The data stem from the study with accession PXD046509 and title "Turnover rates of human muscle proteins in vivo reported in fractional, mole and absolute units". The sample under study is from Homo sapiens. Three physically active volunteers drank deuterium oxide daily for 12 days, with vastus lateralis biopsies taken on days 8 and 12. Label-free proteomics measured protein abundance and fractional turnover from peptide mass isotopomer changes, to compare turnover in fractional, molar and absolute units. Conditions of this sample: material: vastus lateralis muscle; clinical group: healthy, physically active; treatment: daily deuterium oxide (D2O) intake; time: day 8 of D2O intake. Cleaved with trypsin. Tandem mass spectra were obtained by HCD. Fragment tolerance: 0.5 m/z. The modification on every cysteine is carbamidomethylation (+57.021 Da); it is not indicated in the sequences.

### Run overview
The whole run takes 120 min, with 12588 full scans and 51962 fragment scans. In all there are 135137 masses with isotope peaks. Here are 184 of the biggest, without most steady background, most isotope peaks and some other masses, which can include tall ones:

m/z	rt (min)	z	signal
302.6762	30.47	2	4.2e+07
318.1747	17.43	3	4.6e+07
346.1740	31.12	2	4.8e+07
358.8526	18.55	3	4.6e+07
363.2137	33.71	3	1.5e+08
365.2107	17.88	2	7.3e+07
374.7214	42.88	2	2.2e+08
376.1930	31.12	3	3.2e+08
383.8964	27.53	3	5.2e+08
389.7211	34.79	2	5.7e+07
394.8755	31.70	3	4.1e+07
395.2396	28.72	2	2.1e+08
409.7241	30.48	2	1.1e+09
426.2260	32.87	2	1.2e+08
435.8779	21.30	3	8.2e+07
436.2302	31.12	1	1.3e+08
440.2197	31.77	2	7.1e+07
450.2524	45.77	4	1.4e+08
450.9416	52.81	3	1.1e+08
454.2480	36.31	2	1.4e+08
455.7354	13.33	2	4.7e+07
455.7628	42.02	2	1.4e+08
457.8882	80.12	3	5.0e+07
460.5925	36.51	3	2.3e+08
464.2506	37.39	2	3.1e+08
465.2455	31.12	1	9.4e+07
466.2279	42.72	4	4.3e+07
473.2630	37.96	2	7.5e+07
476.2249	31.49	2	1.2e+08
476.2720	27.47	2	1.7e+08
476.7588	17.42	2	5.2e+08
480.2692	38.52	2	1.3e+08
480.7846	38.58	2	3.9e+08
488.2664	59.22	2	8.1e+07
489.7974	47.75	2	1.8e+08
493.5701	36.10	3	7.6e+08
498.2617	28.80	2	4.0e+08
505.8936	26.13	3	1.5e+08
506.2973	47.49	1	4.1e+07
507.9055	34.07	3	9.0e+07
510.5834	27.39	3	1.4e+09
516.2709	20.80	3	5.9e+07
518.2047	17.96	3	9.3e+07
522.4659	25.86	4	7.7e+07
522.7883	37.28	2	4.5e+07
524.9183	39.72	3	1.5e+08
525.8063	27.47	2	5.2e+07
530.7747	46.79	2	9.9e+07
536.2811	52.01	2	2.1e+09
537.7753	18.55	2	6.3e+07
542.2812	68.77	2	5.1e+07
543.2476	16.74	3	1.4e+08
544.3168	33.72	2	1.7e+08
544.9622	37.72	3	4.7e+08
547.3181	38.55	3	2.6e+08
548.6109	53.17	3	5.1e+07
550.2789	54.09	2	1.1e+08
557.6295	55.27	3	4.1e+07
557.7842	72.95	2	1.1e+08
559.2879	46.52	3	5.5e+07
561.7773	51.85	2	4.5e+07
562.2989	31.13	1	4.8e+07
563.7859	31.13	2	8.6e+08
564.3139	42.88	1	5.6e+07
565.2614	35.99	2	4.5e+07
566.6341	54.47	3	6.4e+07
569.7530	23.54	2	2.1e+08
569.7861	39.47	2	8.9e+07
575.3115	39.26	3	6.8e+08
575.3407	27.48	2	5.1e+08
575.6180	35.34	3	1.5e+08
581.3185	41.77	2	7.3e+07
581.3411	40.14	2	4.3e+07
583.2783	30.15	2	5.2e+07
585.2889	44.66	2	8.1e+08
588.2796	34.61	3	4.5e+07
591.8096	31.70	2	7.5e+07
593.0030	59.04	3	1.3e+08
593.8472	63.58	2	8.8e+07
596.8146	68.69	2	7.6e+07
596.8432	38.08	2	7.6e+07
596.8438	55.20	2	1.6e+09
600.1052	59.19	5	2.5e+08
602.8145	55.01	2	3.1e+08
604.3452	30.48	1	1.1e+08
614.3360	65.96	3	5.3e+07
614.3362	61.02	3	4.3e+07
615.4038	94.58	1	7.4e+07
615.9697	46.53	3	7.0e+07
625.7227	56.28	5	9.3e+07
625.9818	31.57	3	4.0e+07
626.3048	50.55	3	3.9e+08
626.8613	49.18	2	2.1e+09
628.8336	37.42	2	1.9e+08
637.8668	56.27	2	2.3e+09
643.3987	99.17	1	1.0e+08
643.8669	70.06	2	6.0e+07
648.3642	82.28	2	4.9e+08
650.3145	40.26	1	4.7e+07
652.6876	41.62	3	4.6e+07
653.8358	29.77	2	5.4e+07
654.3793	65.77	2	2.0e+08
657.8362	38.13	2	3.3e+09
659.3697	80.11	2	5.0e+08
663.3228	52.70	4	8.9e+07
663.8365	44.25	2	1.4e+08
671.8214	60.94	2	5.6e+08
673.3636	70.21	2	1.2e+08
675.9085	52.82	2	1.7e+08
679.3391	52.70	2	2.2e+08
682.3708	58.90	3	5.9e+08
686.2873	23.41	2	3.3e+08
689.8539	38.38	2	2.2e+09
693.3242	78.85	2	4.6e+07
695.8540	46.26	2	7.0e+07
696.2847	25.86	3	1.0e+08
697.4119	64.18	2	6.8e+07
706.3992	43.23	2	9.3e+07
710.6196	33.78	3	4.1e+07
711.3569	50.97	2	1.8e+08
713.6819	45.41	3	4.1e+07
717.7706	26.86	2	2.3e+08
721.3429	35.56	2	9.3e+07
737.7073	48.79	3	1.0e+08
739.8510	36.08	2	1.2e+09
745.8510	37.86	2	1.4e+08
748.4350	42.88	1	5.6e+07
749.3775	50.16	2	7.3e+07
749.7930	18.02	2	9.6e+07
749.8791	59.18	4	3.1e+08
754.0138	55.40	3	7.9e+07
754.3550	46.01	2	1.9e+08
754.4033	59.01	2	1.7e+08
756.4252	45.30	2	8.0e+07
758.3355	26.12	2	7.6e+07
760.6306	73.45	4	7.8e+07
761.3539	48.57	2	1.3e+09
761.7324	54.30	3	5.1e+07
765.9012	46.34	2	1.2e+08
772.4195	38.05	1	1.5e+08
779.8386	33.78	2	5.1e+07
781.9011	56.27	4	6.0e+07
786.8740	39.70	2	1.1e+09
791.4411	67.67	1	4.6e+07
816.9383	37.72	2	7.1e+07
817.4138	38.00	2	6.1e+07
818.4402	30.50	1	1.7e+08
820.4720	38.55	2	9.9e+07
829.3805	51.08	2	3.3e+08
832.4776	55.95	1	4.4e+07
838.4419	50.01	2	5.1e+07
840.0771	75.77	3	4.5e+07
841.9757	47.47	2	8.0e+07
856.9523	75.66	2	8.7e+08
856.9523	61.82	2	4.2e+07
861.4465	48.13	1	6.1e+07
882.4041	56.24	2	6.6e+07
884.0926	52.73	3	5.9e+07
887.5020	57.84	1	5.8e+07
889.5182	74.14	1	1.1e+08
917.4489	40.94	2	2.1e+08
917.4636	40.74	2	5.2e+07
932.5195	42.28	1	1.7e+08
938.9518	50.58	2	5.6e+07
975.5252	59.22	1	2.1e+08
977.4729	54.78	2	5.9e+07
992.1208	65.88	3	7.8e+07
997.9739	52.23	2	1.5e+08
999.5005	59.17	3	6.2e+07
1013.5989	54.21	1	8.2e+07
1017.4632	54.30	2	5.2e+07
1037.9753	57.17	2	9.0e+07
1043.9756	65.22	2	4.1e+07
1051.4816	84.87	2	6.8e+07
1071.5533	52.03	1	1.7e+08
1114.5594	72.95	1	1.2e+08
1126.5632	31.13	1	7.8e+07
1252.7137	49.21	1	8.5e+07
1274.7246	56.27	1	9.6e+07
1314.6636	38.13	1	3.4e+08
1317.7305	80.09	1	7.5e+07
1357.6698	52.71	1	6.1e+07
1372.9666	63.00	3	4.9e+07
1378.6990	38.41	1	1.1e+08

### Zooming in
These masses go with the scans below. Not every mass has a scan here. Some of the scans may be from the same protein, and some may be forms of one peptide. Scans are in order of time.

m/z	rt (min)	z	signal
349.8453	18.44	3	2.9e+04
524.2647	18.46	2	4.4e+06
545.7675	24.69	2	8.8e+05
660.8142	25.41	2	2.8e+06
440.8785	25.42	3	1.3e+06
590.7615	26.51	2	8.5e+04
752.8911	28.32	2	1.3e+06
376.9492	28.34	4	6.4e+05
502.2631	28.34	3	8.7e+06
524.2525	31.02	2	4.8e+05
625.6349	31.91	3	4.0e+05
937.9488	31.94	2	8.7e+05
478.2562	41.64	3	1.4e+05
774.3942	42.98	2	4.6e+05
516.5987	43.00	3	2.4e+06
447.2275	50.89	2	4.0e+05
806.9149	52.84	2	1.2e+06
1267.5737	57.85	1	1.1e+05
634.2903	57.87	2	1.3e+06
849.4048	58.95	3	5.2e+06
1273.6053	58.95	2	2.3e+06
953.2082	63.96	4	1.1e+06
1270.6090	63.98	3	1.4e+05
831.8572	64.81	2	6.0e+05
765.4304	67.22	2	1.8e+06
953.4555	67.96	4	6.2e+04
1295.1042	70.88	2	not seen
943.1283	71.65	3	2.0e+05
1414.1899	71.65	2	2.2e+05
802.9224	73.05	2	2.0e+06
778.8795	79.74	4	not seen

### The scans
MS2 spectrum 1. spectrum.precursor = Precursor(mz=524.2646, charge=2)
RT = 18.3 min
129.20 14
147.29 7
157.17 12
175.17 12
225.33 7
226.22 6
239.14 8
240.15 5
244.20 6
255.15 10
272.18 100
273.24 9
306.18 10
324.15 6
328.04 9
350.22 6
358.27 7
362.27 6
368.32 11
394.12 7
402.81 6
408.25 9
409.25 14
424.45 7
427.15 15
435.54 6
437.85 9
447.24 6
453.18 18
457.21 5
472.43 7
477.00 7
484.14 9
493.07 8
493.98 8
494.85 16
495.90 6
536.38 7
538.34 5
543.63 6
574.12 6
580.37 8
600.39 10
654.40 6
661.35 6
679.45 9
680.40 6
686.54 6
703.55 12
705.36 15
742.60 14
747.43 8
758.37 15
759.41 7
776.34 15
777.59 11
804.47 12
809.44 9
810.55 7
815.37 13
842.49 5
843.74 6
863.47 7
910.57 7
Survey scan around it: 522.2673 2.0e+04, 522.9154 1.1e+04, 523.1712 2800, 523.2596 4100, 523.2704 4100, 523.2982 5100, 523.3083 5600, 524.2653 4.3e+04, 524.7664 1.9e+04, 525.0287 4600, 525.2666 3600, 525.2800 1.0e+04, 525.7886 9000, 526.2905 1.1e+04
Candidates, best first:
1) HTEPVPDPR (firm)
Fragment ions:
175.17  y1
272.18  y2
484.14  y4
809.44  y7
910.57  y8
239.14  b2
661.35  b6
776.34  b7
157.17  y1-H2O
255.15  y2-NH3
350.22  b3-H2O
447.24  b4-H2O
758.37  b7-H2O
759.41  b7-H2O+i

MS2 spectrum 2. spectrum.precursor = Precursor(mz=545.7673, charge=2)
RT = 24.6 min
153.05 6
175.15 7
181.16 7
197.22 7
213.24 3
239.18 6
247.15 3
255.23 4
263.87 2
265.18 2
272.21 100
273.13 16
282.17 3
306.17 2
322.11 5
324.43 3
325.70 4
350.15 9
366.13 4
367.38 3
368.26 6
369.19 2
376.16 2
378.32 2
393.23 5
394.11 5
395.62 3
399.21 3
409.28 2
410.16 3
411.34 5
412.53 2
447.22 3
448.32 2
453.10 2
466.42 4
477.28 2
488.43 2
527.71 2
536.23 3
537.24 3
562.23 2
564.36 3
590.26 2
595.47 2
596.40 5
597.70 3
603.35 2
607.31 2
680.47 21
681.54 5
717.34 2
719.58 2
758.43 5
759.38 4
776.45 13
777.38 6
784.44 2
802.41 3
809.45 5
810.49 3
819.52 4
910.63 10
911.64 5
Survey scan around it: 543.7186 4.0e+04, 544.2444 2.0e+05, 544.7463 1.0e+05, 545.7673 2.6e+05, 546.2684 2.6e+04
Relative to scan 1, the neutral mass is about 43.01 Da heavier. Shared peaks include scan 1's y1, y2, y7 and y8. Shifted by that mass: that scan's b2 to 282.17, b7 to 819.52.
Candidates, best first:
1) (carb)-HTEPVPDPR (good)
Fragment ions:
175.15  y1
272.21  y2
680.47  y6
809.45  y7
910.63  y8
181.16  b1
282.17  b2
411.34  b3
607.31  b5
819.52  b7
255.23  y2-NH3
393.23  b3-H2O
153.05  a1
681.54  y6+i
810.49  y7+i
911.64  y8+i

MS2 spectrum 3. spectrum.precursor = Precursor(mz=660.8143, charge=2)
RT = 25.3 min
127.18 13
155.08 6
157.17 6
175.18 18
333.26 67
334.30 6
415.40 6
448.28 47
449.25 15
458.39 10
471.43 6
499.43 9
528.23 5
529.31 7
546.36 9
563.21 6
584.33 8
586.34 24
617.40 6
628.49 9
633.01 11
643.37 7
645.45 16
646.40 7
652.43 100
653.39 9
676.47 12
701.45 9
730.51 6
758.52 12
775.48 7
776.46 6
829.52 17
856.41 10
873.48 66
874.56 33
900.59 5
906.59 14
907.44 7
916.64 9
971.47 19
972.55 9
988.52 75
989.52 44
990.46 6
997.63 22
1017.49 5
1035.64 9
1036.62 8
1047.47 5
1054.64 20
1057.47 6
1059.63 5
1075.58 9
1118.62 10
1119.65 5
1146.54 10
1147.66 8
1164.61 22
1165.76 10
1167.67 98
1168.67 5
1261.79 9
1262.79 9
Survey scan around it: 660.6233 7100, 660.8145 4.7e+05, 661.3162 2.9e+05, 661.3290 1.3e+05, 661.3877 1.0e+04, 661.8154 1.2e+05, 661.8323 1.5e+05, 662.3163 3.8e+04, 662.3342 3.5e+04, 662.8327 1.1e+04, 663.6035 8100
Candidates, best first:
1) REEMVLDDSAR (firm)
Fragment ions:
175.18  y1
333.26  y3
448.28  y4
563.21  y5
676.47  y6
775.48  y7
906.59  y8
1035.64  y9
1164.61  y10
415.40  b3
546.36  b4
645.45  b5
758.52  b6
873.48  b7
988.52  b8
1075.58  b9
1146.54  b10
157.17  y1-H2O
1017.49  y9-H2O
528.23  b4-H2O
529.31  b4-NH3
856.41  b7-NH3
971.47  b8-NH3
1057.47  b9-H2O
617.40  a5
730.51  a6
1047.47  a9
1118.62  a10
449.25  y4+i
646.40  b5+i
874.56  b7+i
907.44  y8+i
972.55  b8-NH3+i
989.52  b8+i
1036.62  y9+i
1165.76  y10+i

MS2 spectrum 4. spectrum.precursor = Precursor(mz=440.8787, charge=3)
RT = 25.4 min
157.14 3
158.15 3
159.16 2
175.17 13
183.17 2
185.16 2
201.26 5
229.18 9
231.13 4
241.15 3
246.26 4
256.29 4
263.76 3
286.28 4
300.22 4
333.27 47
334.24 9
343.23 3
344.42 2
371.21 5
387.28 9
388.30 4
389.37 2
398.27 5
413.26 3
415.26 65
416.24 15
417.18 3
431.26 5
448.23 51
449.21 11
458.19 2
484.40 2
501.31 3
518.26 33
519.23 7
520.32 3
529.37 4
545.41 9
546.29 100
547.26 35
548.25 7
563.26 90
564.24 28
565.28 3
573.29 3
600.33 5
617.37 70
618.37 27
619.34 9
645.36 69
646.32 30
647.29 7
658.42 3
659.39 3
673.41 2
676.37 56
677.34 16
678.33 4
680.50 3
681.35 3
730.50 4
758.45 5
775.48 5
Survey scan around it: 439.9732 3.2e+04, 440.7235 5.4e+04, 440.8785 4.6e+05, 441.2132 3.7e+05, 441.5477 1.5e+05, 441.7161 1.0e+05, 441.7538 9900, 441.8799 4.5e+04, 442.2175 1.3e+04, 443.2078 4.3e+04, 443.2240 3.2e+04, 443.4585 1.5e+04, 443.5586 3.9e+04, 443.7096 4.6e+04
The same neutral mass as scan 3, in a different charge state and at about the same time. Recurring here: that scan's b5, b6, y1, y3, y4, y5, y6 and y7.
Candidates, best first:
1) REEMVLDDSAR (firm)
Fragment ions:
175.17  y1
246.26  y2
333.27  y3
448.23  y4
563.26  y5
676.37  y6
775.48  y7
518.26  y9(2+)
286.28  b2
415.26  b3
546.29  b4
645.36  b5
758.45  b6
157.14  y1-H2O
229.18  y2-NH3
431.26  y4-NH3
387.28  a3
416.24  b3+i
449.21  y4+i
547.26  b4+i
564.24  y5+i
646.32  b5+i
677.34  y6+i

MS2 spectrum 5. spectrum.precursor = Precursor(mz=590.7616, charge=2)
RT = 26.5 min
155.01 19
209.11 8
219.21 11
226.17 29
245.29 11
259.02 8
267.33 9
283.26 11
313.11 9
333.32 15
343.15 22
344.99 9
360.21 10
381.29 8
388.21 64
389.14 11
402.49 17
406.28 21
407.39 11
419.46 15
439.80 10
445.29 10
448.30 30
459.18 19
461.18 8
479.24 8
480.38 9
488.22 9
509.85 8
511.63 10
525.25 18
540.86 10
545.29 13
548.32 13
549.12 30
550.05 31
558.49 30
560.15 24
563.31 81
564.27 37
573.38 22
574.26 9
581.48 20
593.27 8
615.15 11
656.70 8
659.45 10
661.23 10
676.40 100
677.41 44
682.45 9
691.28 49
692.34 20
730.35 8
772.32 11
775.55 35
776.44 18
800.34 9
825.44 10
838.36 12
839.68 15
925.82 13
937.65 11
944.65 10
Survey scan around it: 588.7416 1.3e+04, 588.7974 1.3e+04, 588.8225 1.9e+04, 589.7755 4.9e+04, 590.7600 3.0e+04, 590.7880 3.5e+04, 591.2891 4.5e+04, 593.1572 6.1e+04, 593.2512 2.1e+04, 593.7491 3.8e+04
Relative to scan 3, the neutral mass is about 140.11 Da lighter. Recurring here: scan 3's y3, y4, y5, y6 and y7. Shifted by that mass: that scan's b4 to 406.28 (b3 here).
Candidates, best first:
1) EEM(ox)VLDDSAR (firm)
Fragment ions:
333.32  y3
448.30  y4
563.31  y5
676.40  y6
775.55  y7
406.28  b3
545.29  y5-H2O
388.21  b3-H2O or y7(2+)
564.27  y5+i
677.41  y6+i
776.44  y7+i

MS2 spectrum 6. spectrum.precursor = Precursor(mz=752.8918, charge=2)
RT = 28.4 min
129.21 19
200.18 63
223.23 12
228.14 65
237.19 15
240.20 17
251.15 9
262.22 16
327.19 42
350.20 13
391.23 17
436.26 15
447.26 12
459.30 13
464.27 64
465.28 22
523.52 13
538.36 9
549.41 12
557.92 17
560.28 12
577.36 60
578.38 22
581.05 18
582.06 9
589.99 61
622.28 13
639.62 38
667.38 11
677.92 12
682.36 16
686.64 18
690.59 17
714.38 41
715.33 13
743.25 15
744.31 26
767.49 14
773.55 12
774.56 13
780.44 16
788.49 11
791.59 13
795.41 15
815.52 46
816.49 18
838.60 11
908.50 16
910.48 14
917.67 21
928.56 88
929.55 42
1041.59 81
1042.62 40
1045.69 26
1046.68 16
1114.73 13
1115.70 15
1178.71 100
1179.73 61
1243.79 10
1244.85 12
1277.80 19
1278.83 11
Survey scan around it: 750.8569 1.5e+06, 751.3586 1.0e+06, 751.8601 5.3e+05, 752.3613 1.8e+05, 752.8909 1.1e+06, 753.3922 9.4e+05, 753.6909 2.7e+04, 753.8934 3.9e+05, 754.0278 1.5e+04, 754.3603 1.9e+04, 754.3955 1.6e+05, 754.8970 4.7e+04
Candidates, best first:
1) NLVHIITHGEEKD (firm)
Fragment ions:
262.22  y2
391.23  y3
714.38  y6
815.52  y7
1041.59  y9
1178.71  y10
589.99  y10(2+)
1277.80  y11
639.62  y11(2+)
228.14  b2
327.19  b3
464.27  b4
690.59  b6
791.59  b7
1114.73  b10
1243.79  b11
447.26  b4-NH3
773.55  b7-H2O
774.56  b7-NH3
200.18  a2
436.26  a4
549.41  a5
560.28  b5-NH3 or y5-NH3
577.36  y5 or b5
910.48  y8-H2O or b8-H2O
928.56  y8 or b8
465.28  b4+i
715.33  y6+i
816.49  y7+i
1042.62  y9+i
1179.73  y10+i
1278.83  y11+i

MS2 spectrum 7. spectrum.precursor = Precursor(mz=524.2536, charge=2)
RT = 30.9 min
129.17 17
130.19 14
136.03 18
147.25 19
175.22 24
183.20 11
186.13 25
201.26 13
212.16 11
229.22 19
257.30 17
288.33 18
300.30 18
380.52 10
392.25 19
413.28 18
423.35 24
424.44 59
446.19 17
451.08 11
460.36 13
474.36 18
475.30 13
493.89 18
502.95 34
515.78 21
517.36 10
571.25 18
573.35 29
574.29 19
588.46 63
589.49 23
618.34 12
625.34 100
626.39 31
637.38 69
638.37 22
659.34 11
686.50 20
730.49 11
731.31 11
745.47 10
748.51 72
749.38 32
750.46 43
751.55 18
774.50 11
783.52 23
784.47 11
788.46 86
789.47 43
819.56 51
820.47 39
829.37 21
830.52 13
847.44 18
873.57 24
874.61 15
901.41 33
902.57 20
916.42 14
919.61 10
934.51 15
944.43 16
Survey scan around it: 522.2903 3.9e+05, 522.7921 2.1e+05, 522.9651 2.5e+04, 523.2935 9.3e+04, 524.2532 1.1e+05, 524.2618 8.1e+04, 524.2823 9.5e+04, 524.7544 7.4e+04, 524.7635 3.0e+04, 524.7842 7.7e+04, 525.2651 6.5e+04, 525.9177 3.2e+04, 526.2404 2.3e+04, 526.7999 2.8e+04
Candidates, best first:
1) (carb)-ANACNSVIR (good)
Fragment ions:
175.22  y1
288.33  y2
474.36  y4
588.46  y5
748.51  y6
819.56  y7
229.22  b2
300.30  b3
460.36  b4
873.57  b8
730.49  y6-H2O
212.16  b2-NH3
201.26  a2
589.49  y5+i
749.38  y6+i
874.61  b8+i

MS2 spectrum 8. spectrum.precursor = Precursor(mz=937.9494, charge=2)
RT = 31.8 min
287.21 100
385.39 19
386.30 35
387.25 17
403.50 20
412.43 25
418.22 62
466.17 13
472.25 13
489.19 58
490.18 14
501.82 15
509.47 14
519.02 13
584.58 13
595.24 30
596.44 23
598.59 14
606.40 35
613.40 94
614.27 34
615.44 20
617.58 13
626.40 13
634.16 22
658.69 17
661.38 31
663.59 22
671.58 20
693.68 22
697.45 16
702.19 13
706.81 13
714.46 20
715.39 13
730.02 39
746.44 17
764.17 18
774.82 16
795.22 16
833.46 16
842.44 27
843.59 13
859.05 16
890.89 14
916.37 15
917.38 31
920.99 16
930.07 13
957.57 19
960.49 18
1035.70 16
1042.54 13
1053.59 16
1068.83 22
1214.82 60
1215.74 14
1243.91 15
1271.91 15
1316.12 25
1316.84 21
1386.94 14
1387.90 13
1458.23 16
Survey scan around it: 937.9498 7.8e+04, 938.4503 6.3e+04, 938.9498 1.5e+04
Candidates, best first:
1) (carb)-DQMAATEQDKTPLQQK (good)
Fragment ions:
403.50  y3
613.40  y5
714.46  y6
842.44  y7
957.57  y8
1214.82  y10
658.69  y11(2+)
1386.94  y12
795.22  y14(2+)
859.05  y15(2+)
287.21  b2
418.22  b3
489.19  b4
661.38  b6
385.39  y3-H2O
386.30  y3-NH3
697.45  y6-NH3
472.25  b4-NH3
490.18  b4+i
614.27  y5+i
843.59  y7+i
1215.74  y10+i
1387.90  y12+i

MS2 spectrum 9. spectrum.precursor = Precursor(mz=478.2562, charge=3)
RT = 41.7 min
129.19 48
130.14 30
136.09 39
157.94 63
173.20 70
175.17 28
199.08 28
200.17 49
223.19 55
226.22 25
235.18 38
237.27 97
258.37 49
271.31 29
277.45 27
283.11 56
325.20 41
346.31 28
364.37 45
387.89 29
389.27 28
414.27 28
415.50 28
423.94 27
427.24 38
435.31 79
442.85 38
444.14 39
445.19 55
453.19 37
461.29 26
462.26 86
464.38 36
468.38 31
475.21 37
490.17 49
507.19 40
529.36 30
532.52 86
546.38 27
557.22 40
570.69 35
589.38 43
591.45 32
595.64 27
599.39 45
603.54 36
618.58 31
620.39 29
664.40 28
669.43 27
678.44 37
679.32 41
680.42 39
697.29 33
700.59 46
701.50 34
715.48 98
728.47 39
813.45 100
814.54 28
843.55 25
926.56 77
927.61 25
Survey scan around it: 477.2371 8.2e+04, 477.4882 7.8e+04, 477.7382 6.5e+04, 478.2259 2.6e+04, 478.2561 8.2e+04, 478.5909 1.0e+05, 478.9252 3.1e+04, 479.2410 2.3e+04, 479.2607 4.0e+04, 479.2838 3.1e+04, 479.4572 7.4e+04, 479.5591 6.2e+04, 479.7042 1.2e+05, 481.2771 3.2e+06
Candidates, best first:
1) (carb)-NLVHIITHGEEK (good)
Fragment ions:
462.26  y4
599.39  y5
813.45  y7
926.56  y8
532.52  y9(2+)
157.94  b1
271.31  b2
507.19  b4
620.39  b5
814.54  y7+i
927.61  y8+i

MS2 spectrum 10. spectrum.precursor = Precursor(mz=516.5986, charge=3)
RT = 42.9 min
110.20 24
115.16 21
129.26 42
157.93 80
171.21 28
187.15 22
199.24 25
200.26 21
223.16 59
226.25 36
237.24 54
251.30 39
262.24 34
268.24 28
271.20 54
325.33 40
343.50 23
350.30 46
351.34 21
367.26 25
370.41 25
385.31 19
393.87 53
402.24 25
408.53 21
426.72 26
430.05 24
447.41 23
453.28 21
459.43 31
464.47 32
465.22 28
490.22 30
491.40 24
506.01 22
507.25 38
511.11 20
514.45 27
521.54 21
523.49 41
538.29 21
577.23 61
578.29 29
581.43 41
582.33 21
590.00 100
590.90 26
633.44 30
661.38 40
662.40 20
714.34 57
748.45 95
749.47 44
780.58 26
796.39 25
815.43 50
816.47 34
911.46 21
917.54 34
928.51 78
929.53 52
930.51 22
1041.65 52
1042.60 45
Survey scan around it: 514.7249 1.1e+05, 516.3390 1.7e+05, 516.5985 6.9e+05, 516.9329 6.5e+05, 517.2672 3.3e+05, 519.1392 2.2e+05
Against scan 6, the neutral mass is about 43.00 Da heavier. Shared peaks include scan 6's y2, y6, y7, y9 and y10(2+). Shifted by that mass: that scan's b2 to 271.20, b3 to 370.41, b4 to 507.25.
Candidates, best first:
1) (carb)-NLVHIITHGEEKD (good)
Fragment ions:
262.24  y2
577.23  y5
714.34  y6
815.43  y7
408.53  y7(2+)
928.51  y8
1041.65  y9
521.54  y9(2+)
590.00  y10(2+)
393.87  y10(3+)
426.72  y11(3+)
271.20  b2
370.41  b3
507.25  b4
367.26  b6(2+)
911.46  y8-NH3
490.22  b4-NH3
506.01  b9-H2O(2+)
464.47  y12(3+) or y8(2+)
110.20  imm(H)
578.29  y5+i
816.47  y7+i
929.53  y8+i

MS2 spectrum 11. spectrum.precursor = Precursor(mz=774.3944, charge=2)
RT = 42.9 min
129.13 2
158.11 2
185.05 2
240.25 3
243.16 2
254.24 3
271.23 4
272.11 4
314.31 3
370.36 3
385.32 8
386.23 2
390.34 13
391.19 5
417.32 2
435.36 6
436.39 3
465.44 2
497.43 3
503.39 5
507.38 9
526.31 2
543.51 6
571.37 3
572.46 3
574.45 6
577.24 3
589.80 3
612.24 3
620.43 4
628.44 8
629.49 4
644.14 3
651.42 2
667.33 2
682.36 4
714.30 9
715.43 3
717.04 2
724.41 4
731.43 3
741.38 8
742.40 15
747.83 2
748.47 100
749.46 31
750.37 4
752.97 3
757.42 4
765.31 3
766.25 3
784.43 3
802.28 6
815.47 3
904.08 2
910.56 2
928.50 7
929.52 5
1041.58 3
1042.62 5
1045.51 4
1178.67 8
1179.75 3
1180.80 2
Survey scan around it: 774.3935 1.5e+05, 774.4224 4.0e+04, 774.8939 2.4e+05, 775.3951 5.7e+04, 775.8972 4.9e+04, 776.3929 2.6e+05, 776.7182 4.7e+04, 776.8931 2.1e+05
The same neutral mass as scan 10, at another charge and at about the same time. The peaks in common include scan 10's b2, b3, b4, y5, y6, y7, y8 and y9.
Candidates, best first:
1) (carb)-NLVHIITHGEEKD (good)
Fragment ions:
577.24  y5
714.30  y6
815.47  y7
928.50  y8
1041.58  y9
1178.67  y10
158.11  b1
271.23  b2
370.36  b3
507.38  b4
620.43  b5
910.56  y8-H2O
254.24  b2-NH3
243.16  a2
929.52  y8+i
1179.75  y10+i

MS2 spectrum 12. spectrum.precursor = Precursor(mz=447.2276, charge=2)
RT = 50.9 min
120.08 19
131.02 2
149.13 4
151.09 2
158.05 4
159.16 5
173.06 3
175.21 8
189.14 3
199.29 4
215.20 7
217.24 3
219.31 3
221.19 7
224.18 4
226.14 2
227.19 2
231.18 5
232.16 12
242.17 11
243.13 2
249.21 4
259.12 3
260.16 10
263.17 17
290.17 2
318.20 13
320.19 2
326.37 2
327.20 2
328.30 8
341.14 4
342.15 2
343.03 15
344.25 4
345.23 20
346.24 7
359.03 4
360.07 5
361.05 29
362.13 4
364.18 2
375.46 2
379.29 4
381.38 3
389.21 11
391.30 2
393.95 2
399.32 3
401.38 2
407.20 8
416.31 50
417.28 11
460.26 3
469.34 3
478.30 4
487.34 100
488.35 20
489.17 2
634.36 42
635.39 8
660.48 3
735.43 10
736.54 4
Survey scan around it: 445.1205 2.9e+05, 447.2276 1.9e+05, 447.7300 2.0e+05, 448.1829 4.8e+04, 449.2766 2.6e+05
Candidates, best first:
1) (carb)-DTFAALGR (good)
Fragment ions:
175.21  y1
345.23  y3
416.31  y4
487.34  y5
634.36  y6
735.43  y7
159.16  b1
260.16  b2
407.20  b3
478.30  b4
215.20  y2-NH3
327.20  y3-H2O
328.30  y3-NH3
399.32  y4-NH3
469.34  y5-H2O
242.17  b2-H2O
389.21  b3-H2O
460.26  b4-H2O
131.02  a1
379.29  a3
232.16  y2 or a2
120.08  imm(F)
417.28  y4+i
488.35  y5+i
635.39  y6+i
736.54  y7+i

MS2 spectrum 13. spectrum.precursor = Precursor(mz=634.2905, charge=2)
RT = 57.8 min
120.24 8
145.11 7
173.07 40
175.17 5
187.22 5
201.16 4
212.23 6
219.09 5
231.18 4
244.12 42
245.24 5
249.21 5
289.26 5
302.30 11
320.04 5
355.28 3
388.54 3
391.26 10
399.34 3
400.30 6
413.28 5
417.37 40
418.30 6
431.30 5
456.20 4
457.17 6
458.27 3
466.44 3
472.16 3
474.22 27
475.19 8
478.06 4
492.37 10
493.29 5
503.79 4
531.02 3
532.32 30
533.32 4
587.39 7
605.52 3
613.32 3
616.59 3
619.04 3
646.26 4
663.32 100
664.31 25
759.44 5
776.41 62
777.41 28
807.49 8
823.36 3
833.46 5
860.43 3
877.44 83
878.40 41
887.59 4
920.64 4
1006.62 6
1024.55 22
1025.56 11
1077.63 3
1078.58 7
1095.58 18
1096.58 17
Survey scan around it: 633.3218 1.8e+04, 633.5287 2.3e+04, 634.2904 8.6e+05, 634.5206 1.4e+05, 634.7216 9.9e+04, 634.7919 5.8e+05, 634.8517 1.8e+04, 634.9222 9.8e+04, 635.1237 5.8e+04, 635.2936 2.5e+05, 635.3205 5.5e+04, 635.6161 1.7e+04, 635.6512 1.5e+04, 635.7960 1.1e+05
Candidates, best first:
1) (carb)-EAFTIMDQNR (good)
Fragment ions:
175.17  y1
289.26  y2
417.37  y3
532.32  y4
663.32  y5
776.41  y6
877.44  y7
1024.55  y8
1095.58  y9
173.07  b1
244.12  b2
391.26  b3
492.37  b4
399.34  y3-H2O
400.30  y3-NH3
646.26  y5-NH3
759.44  y6-NH3
860.43  y7-NH3
1077.63  y9-H2O
1078.58  y9-NH3
474.22  b4-H2O
587.39  b5-H2O
833.46  b7-H2O
145.11  a1
120.24  imm(F)
418.30  y3+i
475.19  b4-H2O+i
533.32  y4+i
664.31  y5+i
777.41  y6+i
878.40  y7+i
1025.56  y8+i

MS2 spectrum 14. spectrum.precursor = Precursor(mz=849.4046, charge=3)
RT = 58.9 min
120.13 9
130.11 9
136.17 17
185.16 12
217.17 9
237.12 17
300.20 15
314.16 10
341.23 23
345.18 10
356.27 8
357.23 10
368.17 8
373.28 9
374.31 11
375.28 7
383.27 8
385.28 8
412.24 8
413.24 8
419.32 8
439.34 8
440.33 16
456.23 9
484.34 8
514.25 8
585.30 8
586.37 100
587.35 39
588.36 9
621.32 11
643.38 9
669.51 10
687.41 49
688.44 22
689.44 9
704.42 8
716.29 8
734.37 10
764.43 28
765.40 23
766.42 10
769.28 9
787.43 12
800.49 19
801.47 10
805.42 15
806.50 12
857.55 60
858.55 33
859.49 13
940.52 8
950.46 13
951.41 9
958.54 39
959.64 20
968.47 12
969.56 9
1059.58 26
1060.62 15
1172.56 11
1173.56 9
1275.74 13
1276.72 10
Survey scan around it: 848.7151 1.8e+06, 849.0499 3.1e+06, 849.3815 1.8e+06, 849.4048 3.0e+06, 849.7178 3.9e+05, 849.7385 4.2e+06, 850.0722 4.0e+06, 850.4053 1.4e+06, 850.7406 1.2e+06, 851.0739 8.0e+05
Candidates, best first:
1) TTEECLAYFGVSETTGLTPDQVK (firm)
Fragment ions:
374.31  y3
586.37  y5
687.41  y6
800.49  y7
857.55  y8
958.54  y9
1059.58  y10
1275.74  y12
621.32  b5
734.37  b6
805.42  b7
968.47  b8
130.11  y1-NH3
356.27  y3-H2O
357.23  y3-NH3
185.16  b2-H2O
314.16  b3-H2O
787.43  b7-H2O
950.46  b8-H2O
940.52  y9-H2O or a8
1172.56  b10 or y21(2+)
120.13  imm(F)
136.17  imm(Y)
587.35  y5+i
688.44  y6+i
801.47  y7+i
858.55  y8+i
951.41  b8-H2O+i
959.64  y9+i
969.56  b8+i
1060.62  y10+i
1276.72  y12+i

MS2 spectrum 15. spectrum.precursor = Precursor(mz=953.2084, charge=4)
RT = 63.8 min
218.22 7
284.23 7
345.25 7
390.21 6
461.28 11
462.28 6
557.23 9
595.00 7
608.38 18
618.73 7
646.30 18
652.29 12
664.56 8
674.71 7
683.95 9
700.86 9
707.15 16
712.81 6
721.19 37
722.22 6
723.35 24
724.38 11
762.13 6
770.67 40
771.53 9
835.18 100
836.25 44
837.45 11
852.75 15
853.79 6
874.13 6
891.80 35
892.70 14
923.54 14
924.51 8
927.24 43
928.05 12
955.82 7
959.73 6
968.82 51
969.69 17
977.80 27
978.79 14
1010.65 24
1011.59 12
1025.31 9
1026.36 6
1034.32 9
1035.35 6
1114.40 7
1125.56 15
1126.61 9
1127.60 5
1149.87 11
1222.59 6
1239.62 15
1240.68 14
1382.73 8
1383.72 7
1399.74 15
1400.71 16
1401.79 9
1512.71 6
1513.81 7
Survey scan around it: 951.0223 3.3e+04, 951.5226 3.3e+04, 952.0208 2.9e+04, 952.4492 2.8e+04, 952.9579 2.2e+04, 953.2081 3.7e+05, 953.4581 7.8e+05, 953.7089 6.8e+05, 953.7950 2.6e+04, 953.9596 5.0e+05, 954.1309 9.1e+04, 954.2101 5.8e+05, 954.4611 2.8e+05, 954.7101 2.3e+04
Candidates, best first:
1) NDKPVRPGQYDGLVELATICALCNDSSLDFNEAK (firm)
Fragment ions:
218.22  y2
461.28  y4
608.38  y5
723.35  y6
923.54  y8
1010.65  y9
1125.56  y10
1239.62  y11
1399.74  y12
1512.71  y13
664.56  b12(2+)
721.19  b13(2+)
770.67  b14(2+)
835.18  b15(2+)
891.80  b16(2+)
927.24  b17(2+)
977.80  b18(2+)
652.29  b18(3+)
1034.32  b19(2+)
1114.40  b20(2+)
1149.87  b21(2+)
1222.59  y11-NH3
968.82  b18-H2O(2+)
1025.31  b19-H2O(2+)
1400.71  b25(2+) or y25-H2O(2+)
724.38  y6+i
924.51  y8+i
1011.59  y9+i
1126.61  y10+i
1240.68  y11+i
1513.81  y13+i

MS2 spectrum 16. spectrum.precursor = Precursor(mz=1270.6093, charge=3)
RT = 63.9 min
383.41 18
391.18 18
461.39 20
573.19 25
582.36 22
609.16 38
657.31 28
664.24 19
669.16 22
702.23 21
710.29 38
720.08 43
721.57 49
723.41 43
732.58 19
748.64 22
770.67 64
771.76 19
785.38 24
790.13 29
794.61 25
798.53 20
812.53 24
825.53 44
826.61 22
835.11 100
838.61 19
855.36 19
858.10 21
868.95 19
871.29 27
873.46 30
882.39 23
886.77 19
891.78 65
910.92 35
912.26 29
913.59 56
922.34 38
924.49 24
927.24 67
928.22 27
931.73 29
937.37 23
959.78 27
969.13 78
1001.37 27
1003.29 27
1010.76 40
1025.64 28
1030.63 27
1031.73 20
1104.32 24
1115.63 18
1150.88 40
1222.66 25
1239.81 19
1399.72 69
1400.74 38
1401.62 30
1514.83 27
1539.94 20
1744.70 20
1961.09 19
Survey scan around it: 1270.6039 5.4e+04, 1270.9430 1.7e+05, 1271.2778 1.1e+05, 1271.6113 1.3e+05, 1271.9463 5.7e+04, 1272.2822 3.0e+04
The same neutral mass as scan 15, at another charge and at about the same time. The peaks in common include scan 15's b15(2+), b16(2+), b17(2+), y4, y6, y9, y11 and y12.
Candidates, best first:
1) NDKPVRPGQYDGLVELATICALCNDSSLDFNEAK (good)
Fragment ions:
461.39  y4
723.41  y6
1010.76  y9
1239.81  y11
1399.72  y12
710.29  b6
1539.94  b14
770.67  b14(2+)
835.11  b15(2+)
891.78  b16(2+)
927.24  b17(2+)
858.10  b23(3+)
1222.66  y11-NH3

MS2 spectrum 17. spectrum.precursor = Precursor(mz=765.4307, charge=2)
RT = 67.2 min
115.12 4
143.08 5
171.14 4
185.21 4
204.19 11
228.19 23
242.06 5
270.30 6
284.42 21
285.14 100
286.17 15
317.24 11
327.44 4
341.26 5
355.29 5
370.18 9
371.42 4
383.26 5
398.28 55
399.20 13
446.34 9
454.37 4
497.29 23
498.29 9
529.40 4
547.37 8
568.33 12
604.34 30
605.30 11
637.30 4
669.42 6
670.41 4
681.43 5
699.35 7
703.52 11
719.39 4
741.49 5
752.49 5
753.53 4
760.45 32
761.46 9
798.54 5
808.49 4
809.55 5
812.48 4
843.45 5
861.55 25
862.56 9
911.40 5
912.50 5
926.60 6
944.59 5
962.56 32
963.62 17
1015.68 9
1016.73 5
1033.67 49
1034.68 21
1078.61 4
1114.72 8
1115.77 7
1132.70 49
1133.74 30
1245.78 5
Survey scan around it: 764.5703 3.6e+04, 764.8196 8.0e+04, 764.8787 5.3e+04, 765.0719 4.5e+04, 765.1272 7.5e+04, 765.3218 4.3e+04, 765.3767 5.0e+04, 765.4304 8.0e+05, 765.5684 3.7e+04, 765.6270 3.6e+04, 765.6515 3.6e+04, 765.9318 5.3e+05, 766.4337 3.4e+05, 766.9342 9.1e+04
Candidates, best first:
1) (carb)-ALGIVATTGVGTEIGK (good)
Fragment ions:
204.19  y2
317.24  y3
446.34  y4
547.37  y5
604.34  y6
703.52  y7
760.45  y8
861.55  y9
962.56  y10
1033.67  y11
1132.70  y12
1245.78  y13
115.12  b1
228.19  b2
285.14  b3
398.28  b4
497.29  b5
568.33  b6
669.42  b7
926.60  b10
529.40  y5-H2O
843.45  y9-H2O
944.59  y10-H2O
1015.68  y11-H2O
1114.72  y12-H2O
752.49  b8-H2O
809.55  b9-H2O
399.20  b4+i
498.29  b5+i
605.30  y6+i
761.46  y8+i
862.56  y9+i
963.62  y10+i
1016.73  y11-H2O+i
1034.68  y11+i
1115.77  y12-H2O+i
1133.74  y12+i

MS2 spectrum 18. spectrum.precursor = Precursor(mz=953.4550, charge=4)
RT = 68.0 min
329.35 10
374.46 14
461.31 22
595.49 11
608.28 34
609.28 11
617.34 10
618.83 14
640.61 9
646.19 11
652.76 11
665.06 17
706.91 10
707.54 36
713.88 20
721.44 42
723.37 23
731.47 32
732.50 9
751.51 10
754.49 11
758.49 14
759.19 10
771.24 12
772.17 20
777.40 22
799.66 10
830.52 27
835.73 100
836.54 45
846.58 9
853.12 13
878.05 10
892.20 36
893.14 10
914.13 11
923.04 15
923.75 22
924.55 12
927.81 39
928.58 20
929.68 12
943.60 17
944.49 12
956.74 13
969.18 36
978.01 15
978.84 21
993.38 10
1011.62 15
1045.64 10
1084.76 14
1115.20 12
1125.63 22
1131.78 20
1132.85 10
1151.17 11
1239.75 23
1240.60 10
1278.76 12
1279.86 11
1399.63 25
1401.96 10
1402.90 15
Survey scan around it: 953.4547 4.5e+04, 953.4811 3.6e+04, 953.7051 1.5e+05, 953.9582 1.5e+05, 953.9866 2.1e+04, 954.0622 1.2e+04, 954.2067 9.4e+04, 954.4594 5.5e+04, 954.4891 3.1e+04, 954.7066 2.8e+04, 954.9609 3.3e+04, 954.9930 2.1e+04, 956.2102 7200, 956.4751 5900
Relative to scan 16, the neutral mass is about 0.98 Da heavier. The peaks in common include that scan's b16(2+), y4, y6, y11 and y12.
Candidates, best first:
1) N(deam)DKPVRPGQYDGLVELATICALCNDSSLDFNEAK (tentative)
2) NDKPVRPGQ(deam)YDGLVELATICALCNDSSLDFNEAK (speculative)
Fragment ions under the best match:
461.31  y4
608.28  y5
723.37  y6
836.54  y7
1125.63  y10
1239.75  y11
1399.63  y12
665.06  b12(2+)
721.44  b13(2+)
771.24  b14(2+)
835.73  b15(2+)
892.20  b16(2+)
927.81  b17(2+)
978.01  b18(2+)
652.76  b18(3+)
969.18  b18-H2O(2+)
609.28  y5+i
1240.60  y11+i

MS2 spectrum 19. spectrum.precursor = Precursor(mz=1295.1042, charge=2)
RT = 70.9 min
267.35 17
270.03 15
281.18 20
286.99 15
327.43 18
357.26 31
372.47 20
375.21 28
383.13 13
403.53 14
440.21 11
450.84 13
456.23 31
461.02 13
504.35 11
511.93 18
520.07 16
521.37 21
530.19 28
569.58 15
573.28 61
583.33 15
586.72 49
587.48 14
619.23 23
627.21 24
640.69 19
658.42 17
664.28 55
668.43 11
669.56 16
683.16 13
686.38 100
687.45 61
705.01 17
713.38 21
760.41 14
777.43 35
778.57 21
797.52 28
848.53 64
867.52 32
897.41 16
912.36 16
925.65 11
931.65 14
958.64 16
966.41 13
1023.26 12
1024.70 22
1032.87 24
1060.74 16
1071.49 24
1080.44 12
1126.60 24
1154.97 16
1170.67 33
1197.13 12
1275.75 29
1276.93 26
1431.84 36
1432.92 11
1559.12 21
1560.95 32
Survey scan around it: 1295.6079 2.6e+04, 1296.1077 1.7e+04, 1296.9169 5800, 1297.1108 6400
Candidates, best first:
1) (carb)-TTEECLAYFGVSETTGLTPDQVK (tentative)
Fragment ions:
958.64  y9
1275.75  y12
1431.84  y14
375.21  b3
504.35  b4
664.28  b5
777.43  b6
848.53  b7
357.26  b3-H2O
778.57  b6+i
1276.93  y12+i
1432.92  y14+i

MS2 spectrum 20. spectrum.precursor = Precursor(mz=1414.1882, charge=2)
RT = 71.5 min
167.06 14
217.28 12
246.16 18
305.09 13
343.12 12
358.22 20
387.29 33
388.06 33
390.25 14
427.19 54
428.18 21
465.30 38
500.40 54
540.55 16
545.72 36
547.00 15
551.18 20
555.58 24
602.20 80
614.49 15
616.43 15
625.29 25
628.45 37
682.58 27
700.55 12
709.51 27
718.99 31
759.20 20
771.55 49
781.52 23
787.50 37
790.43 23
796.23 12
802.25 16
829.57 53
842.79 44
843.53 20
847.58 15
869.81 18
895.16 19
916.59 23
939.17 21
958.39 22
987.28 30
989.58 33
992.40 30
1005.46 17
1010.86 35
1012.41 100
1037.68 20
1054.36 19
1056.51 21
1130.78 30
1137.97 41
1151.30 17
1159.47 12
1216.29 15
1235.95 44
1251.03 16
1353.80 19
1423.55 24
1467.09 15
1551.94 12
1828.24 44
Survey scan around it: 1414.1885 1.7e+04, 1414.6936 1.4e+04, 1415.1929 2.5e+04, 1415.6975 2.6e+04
Candidates, best first:
1) VDGDICLLNEFSITGSTYAPEGEVLK (good)
Fragment ions:
545.72  y5
771.55  y7
842.79  y8
1251.03  y12
1551.94  y15
1828.24  y17
387.29  b4
500.40  b5

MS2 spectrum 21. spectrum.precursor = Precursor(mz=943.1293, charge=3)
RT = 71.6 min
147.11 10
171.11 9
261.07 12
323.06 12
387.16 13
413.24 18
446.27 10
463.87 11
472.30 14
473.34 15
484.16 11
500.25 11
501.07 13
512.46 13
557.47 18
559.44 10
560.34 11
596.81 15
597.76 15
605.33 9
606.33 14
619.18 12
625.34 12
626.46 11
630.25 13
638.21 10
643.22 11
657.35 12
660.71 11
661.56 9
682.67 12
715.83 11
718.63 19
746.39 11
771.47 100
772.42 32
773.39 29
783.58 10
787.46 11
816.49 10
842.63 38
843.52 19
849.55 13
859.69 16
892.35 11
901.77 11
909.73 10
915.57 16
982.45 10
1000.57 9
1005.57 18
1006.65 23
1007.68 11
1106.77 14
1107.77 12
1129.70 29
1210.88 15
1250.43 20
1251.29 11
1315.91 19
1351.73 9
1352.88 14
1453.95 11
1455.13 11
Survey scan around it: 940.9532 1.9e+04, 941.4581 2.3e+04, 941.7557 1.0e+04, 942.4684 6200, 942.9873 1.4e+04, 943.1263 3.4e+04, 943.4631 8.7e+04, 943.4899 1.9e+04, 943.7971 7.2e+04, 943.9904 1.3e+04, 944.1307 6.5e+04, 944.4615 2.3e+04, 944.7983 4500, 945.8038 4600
Same neutral mass as scan 20, at another charge and at about the same time. Recurring here: that scan's b4, b5, y7 and y8.
Candidates, best first:
1) VDGDICLLNEFSITGSTYAPEGEVLK (firm)
Fragment ions:
147.11  y1
771.47  y7
842.63  y8
1005.57  y9
1106.77  y10
1250.43  y12
1351.73  y13
387.16  b4
500.25  b5
1000.57  b9
1129.70  b10
657.35  y6-NH3
982.45  b9-H2O
472.30  a5
772.42  y7+i
843.52  y8+i
1107.77  y10+i
1251.29  y12+i

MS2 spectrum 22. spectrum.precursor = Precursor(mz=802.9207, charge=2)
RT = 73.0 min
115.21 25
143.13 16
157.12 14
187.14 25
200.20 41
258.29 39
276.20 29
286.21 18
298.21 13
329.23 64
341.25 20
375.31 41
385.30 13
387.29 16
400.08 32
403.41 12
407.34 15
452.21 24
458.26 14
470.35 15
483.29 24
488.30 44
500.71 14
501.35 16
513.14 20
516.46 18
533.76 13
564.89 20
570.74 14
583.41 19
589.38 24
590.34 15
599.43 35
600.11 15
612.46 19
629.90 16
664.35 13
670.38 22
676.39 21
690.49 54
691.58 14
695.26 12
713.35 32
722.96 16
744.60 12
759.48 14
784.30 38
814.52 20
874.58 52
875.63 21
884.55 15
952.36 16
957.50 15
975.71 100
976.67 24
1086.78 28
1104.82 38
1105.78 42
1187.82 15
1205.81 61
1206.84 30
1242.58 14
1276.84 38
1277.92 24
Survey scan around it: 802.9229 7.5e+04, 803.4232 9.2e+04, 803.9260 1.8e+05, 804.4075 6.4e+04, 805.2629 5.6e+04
Candidates, best first:
1) (carb)-VGEATETALTTLVEK (good)
Fragment ions:
276.20  y2
375.31  y3
488.30  y4
589.38  y5
690.49  y6
874.58  y8
975.71  y9
1104.82  y10
1205.81  y11
1276.84  y12
143.13  b1
200.20  b2
329.23  b3
400.08  b4
501.35  b5
470.35  y4-H2O
1086.78  y10-H2O
1187.82  y11-H2O
483.29  b5-H2O
612.46  b6-H2O
713.35  b7-H2O
115.21  a1
691.58  y6+i
875.63  y8+i
976.67  y9+i
1206.84  y11+i
1277.92  y12+i

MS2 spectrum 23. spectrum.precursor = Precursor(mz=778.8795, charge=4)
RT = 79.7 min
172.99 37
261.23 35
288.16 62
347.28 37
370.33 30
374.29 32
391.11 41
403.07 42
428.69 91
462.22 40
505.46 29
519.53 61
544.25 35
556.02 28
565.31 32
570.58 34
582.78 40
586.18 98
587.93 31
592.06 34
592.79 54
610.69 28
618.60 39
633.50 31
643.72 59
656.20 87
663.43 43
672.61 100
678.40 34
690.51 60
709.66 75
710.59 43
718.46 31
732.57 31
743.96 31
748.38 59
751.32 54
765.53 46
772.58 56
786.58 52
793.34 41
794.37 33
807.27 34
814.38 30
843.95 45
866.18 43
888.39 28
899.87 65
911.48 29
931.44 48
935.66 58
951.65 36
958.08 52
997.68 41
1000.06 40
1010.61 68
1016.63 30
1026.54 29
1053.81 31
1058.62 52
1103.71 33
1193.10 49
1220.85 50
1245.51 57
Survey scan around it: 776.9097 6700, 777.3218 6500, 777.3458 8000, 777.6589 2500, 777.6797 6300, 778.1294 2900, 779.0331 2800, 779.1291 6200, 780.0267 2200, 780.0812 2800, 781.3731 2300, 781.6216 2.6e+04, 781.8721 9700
Candidates, best first: unknown

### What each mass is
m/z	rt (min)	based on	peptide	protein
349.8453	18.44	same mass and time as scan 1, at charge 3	HTEPVPDPR	ATP2A1
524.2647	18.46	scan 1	HTEPVPDPR	ATP2A1
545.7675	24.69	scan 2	(carb)-HTEPVPDPR	ATP2A1
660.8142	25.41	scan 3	REEMVLDDSAR	ATP2A1
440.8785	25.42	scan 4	REEMVLDDSAR	ATP2A1
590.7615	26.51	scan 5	EEM(ox)VLDDSAR	ATP2A1
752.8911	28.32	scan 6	NLVHIITHGEEKD	MYL2
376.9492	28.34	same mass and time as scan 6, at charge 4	NLVHIITHGEEKD	MYL2
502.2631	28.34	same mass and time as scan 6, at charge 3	NLVHIITHGEEKD	MYL2
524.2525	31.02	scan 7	(carb)-ANACNSVIR	ATP2A1
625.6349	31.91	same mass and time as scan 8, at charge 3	(carb)-DQMAATEQDKTPLQQK	ATP2A1
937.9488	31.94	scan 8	(carb)-DQMAATEQDKTPLQQK	ATP2A1
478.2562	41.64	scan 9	(carb)-NLVHIITHGEEK	MYL2
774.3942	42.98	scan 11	(carb)-NLVHIITHGEEKD	MYL2
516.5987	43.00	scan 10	(carb)-NLVHIITHGEEKD	MYL2
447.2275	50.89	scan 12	(carb)-DTFAALGR	MYL2 (or a close relative)
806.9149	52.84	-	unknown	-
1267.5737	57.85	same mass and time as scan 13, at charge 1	(carb)-EAFTIMDQNR	MYL2 (or a close relative)
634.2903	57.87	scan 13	(carb)-EAFTIMDQNR	MYL2 (or a close relative)
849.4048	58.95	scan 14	TTEECLAYFGVSETTGLTPDQVK	ATP2A1
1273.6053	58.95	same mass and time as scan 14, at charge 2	TTEECLAYFGVSETTGLTPDQVK	ATP2A1
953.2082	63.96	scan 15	NDKPVRPGQYDGLVELATICALCNDSSLDFNEAK	ATP2A1
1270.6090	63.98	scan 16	NDKPVRPGQYDGLVELATICALCNDSSLDFNEAK	ATP2A1
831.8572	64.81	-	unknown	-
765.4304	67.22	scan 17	(carb)-ALGIVATTGVGTEIGK	ATP2A1
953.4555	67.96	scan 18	N(deam)DKPVRPGQYDGLVELATICALCNDSSLDFNEAK (site uncertain)	ATP2A1
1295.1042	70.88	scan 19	(carb)-TTEECLAYFGVSETTGLTPDQVK (only a guess)	ATP2A1, if the peptide is right
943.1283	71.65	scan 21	VDGDICLLNEFSITGSTYAPEGEVLK	ATP2A1
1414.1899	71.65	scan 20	VDGDICLLNEFSITGSTYAPEGEVLK	ATP2A1
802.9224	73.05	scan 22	(carb)-VGEATETALTTLVEK	ATP2A1
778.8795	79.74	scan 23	unknown	-

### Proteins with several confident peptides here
- Scans 1, 2, 3, 4, 5, 7, 8, 14, 15, 16, 17, 18, 20, 21 and 22: 10 peptides of Sarcoplasmic/endoplasmic reticulum calcium ATPase 1 (ATP2A1, O14983). These scans cover residues 8-30, 190-198, 219-234, 237-252, 372-431, 437-451, 468-476 and 573-583 of its 1001 residues. Scan 19 may belong here too.
- Scans 6, 9, 10, 11, 12 and 13: 4 peptides of Myosin regulatory light chain 2, ventricular/cardiac muscle isoform (MYL2, P10916). These scans cover residues 31-40, 51-58 and 154-166 of its 166 residues. 2 of the peptides could also come from a close relative.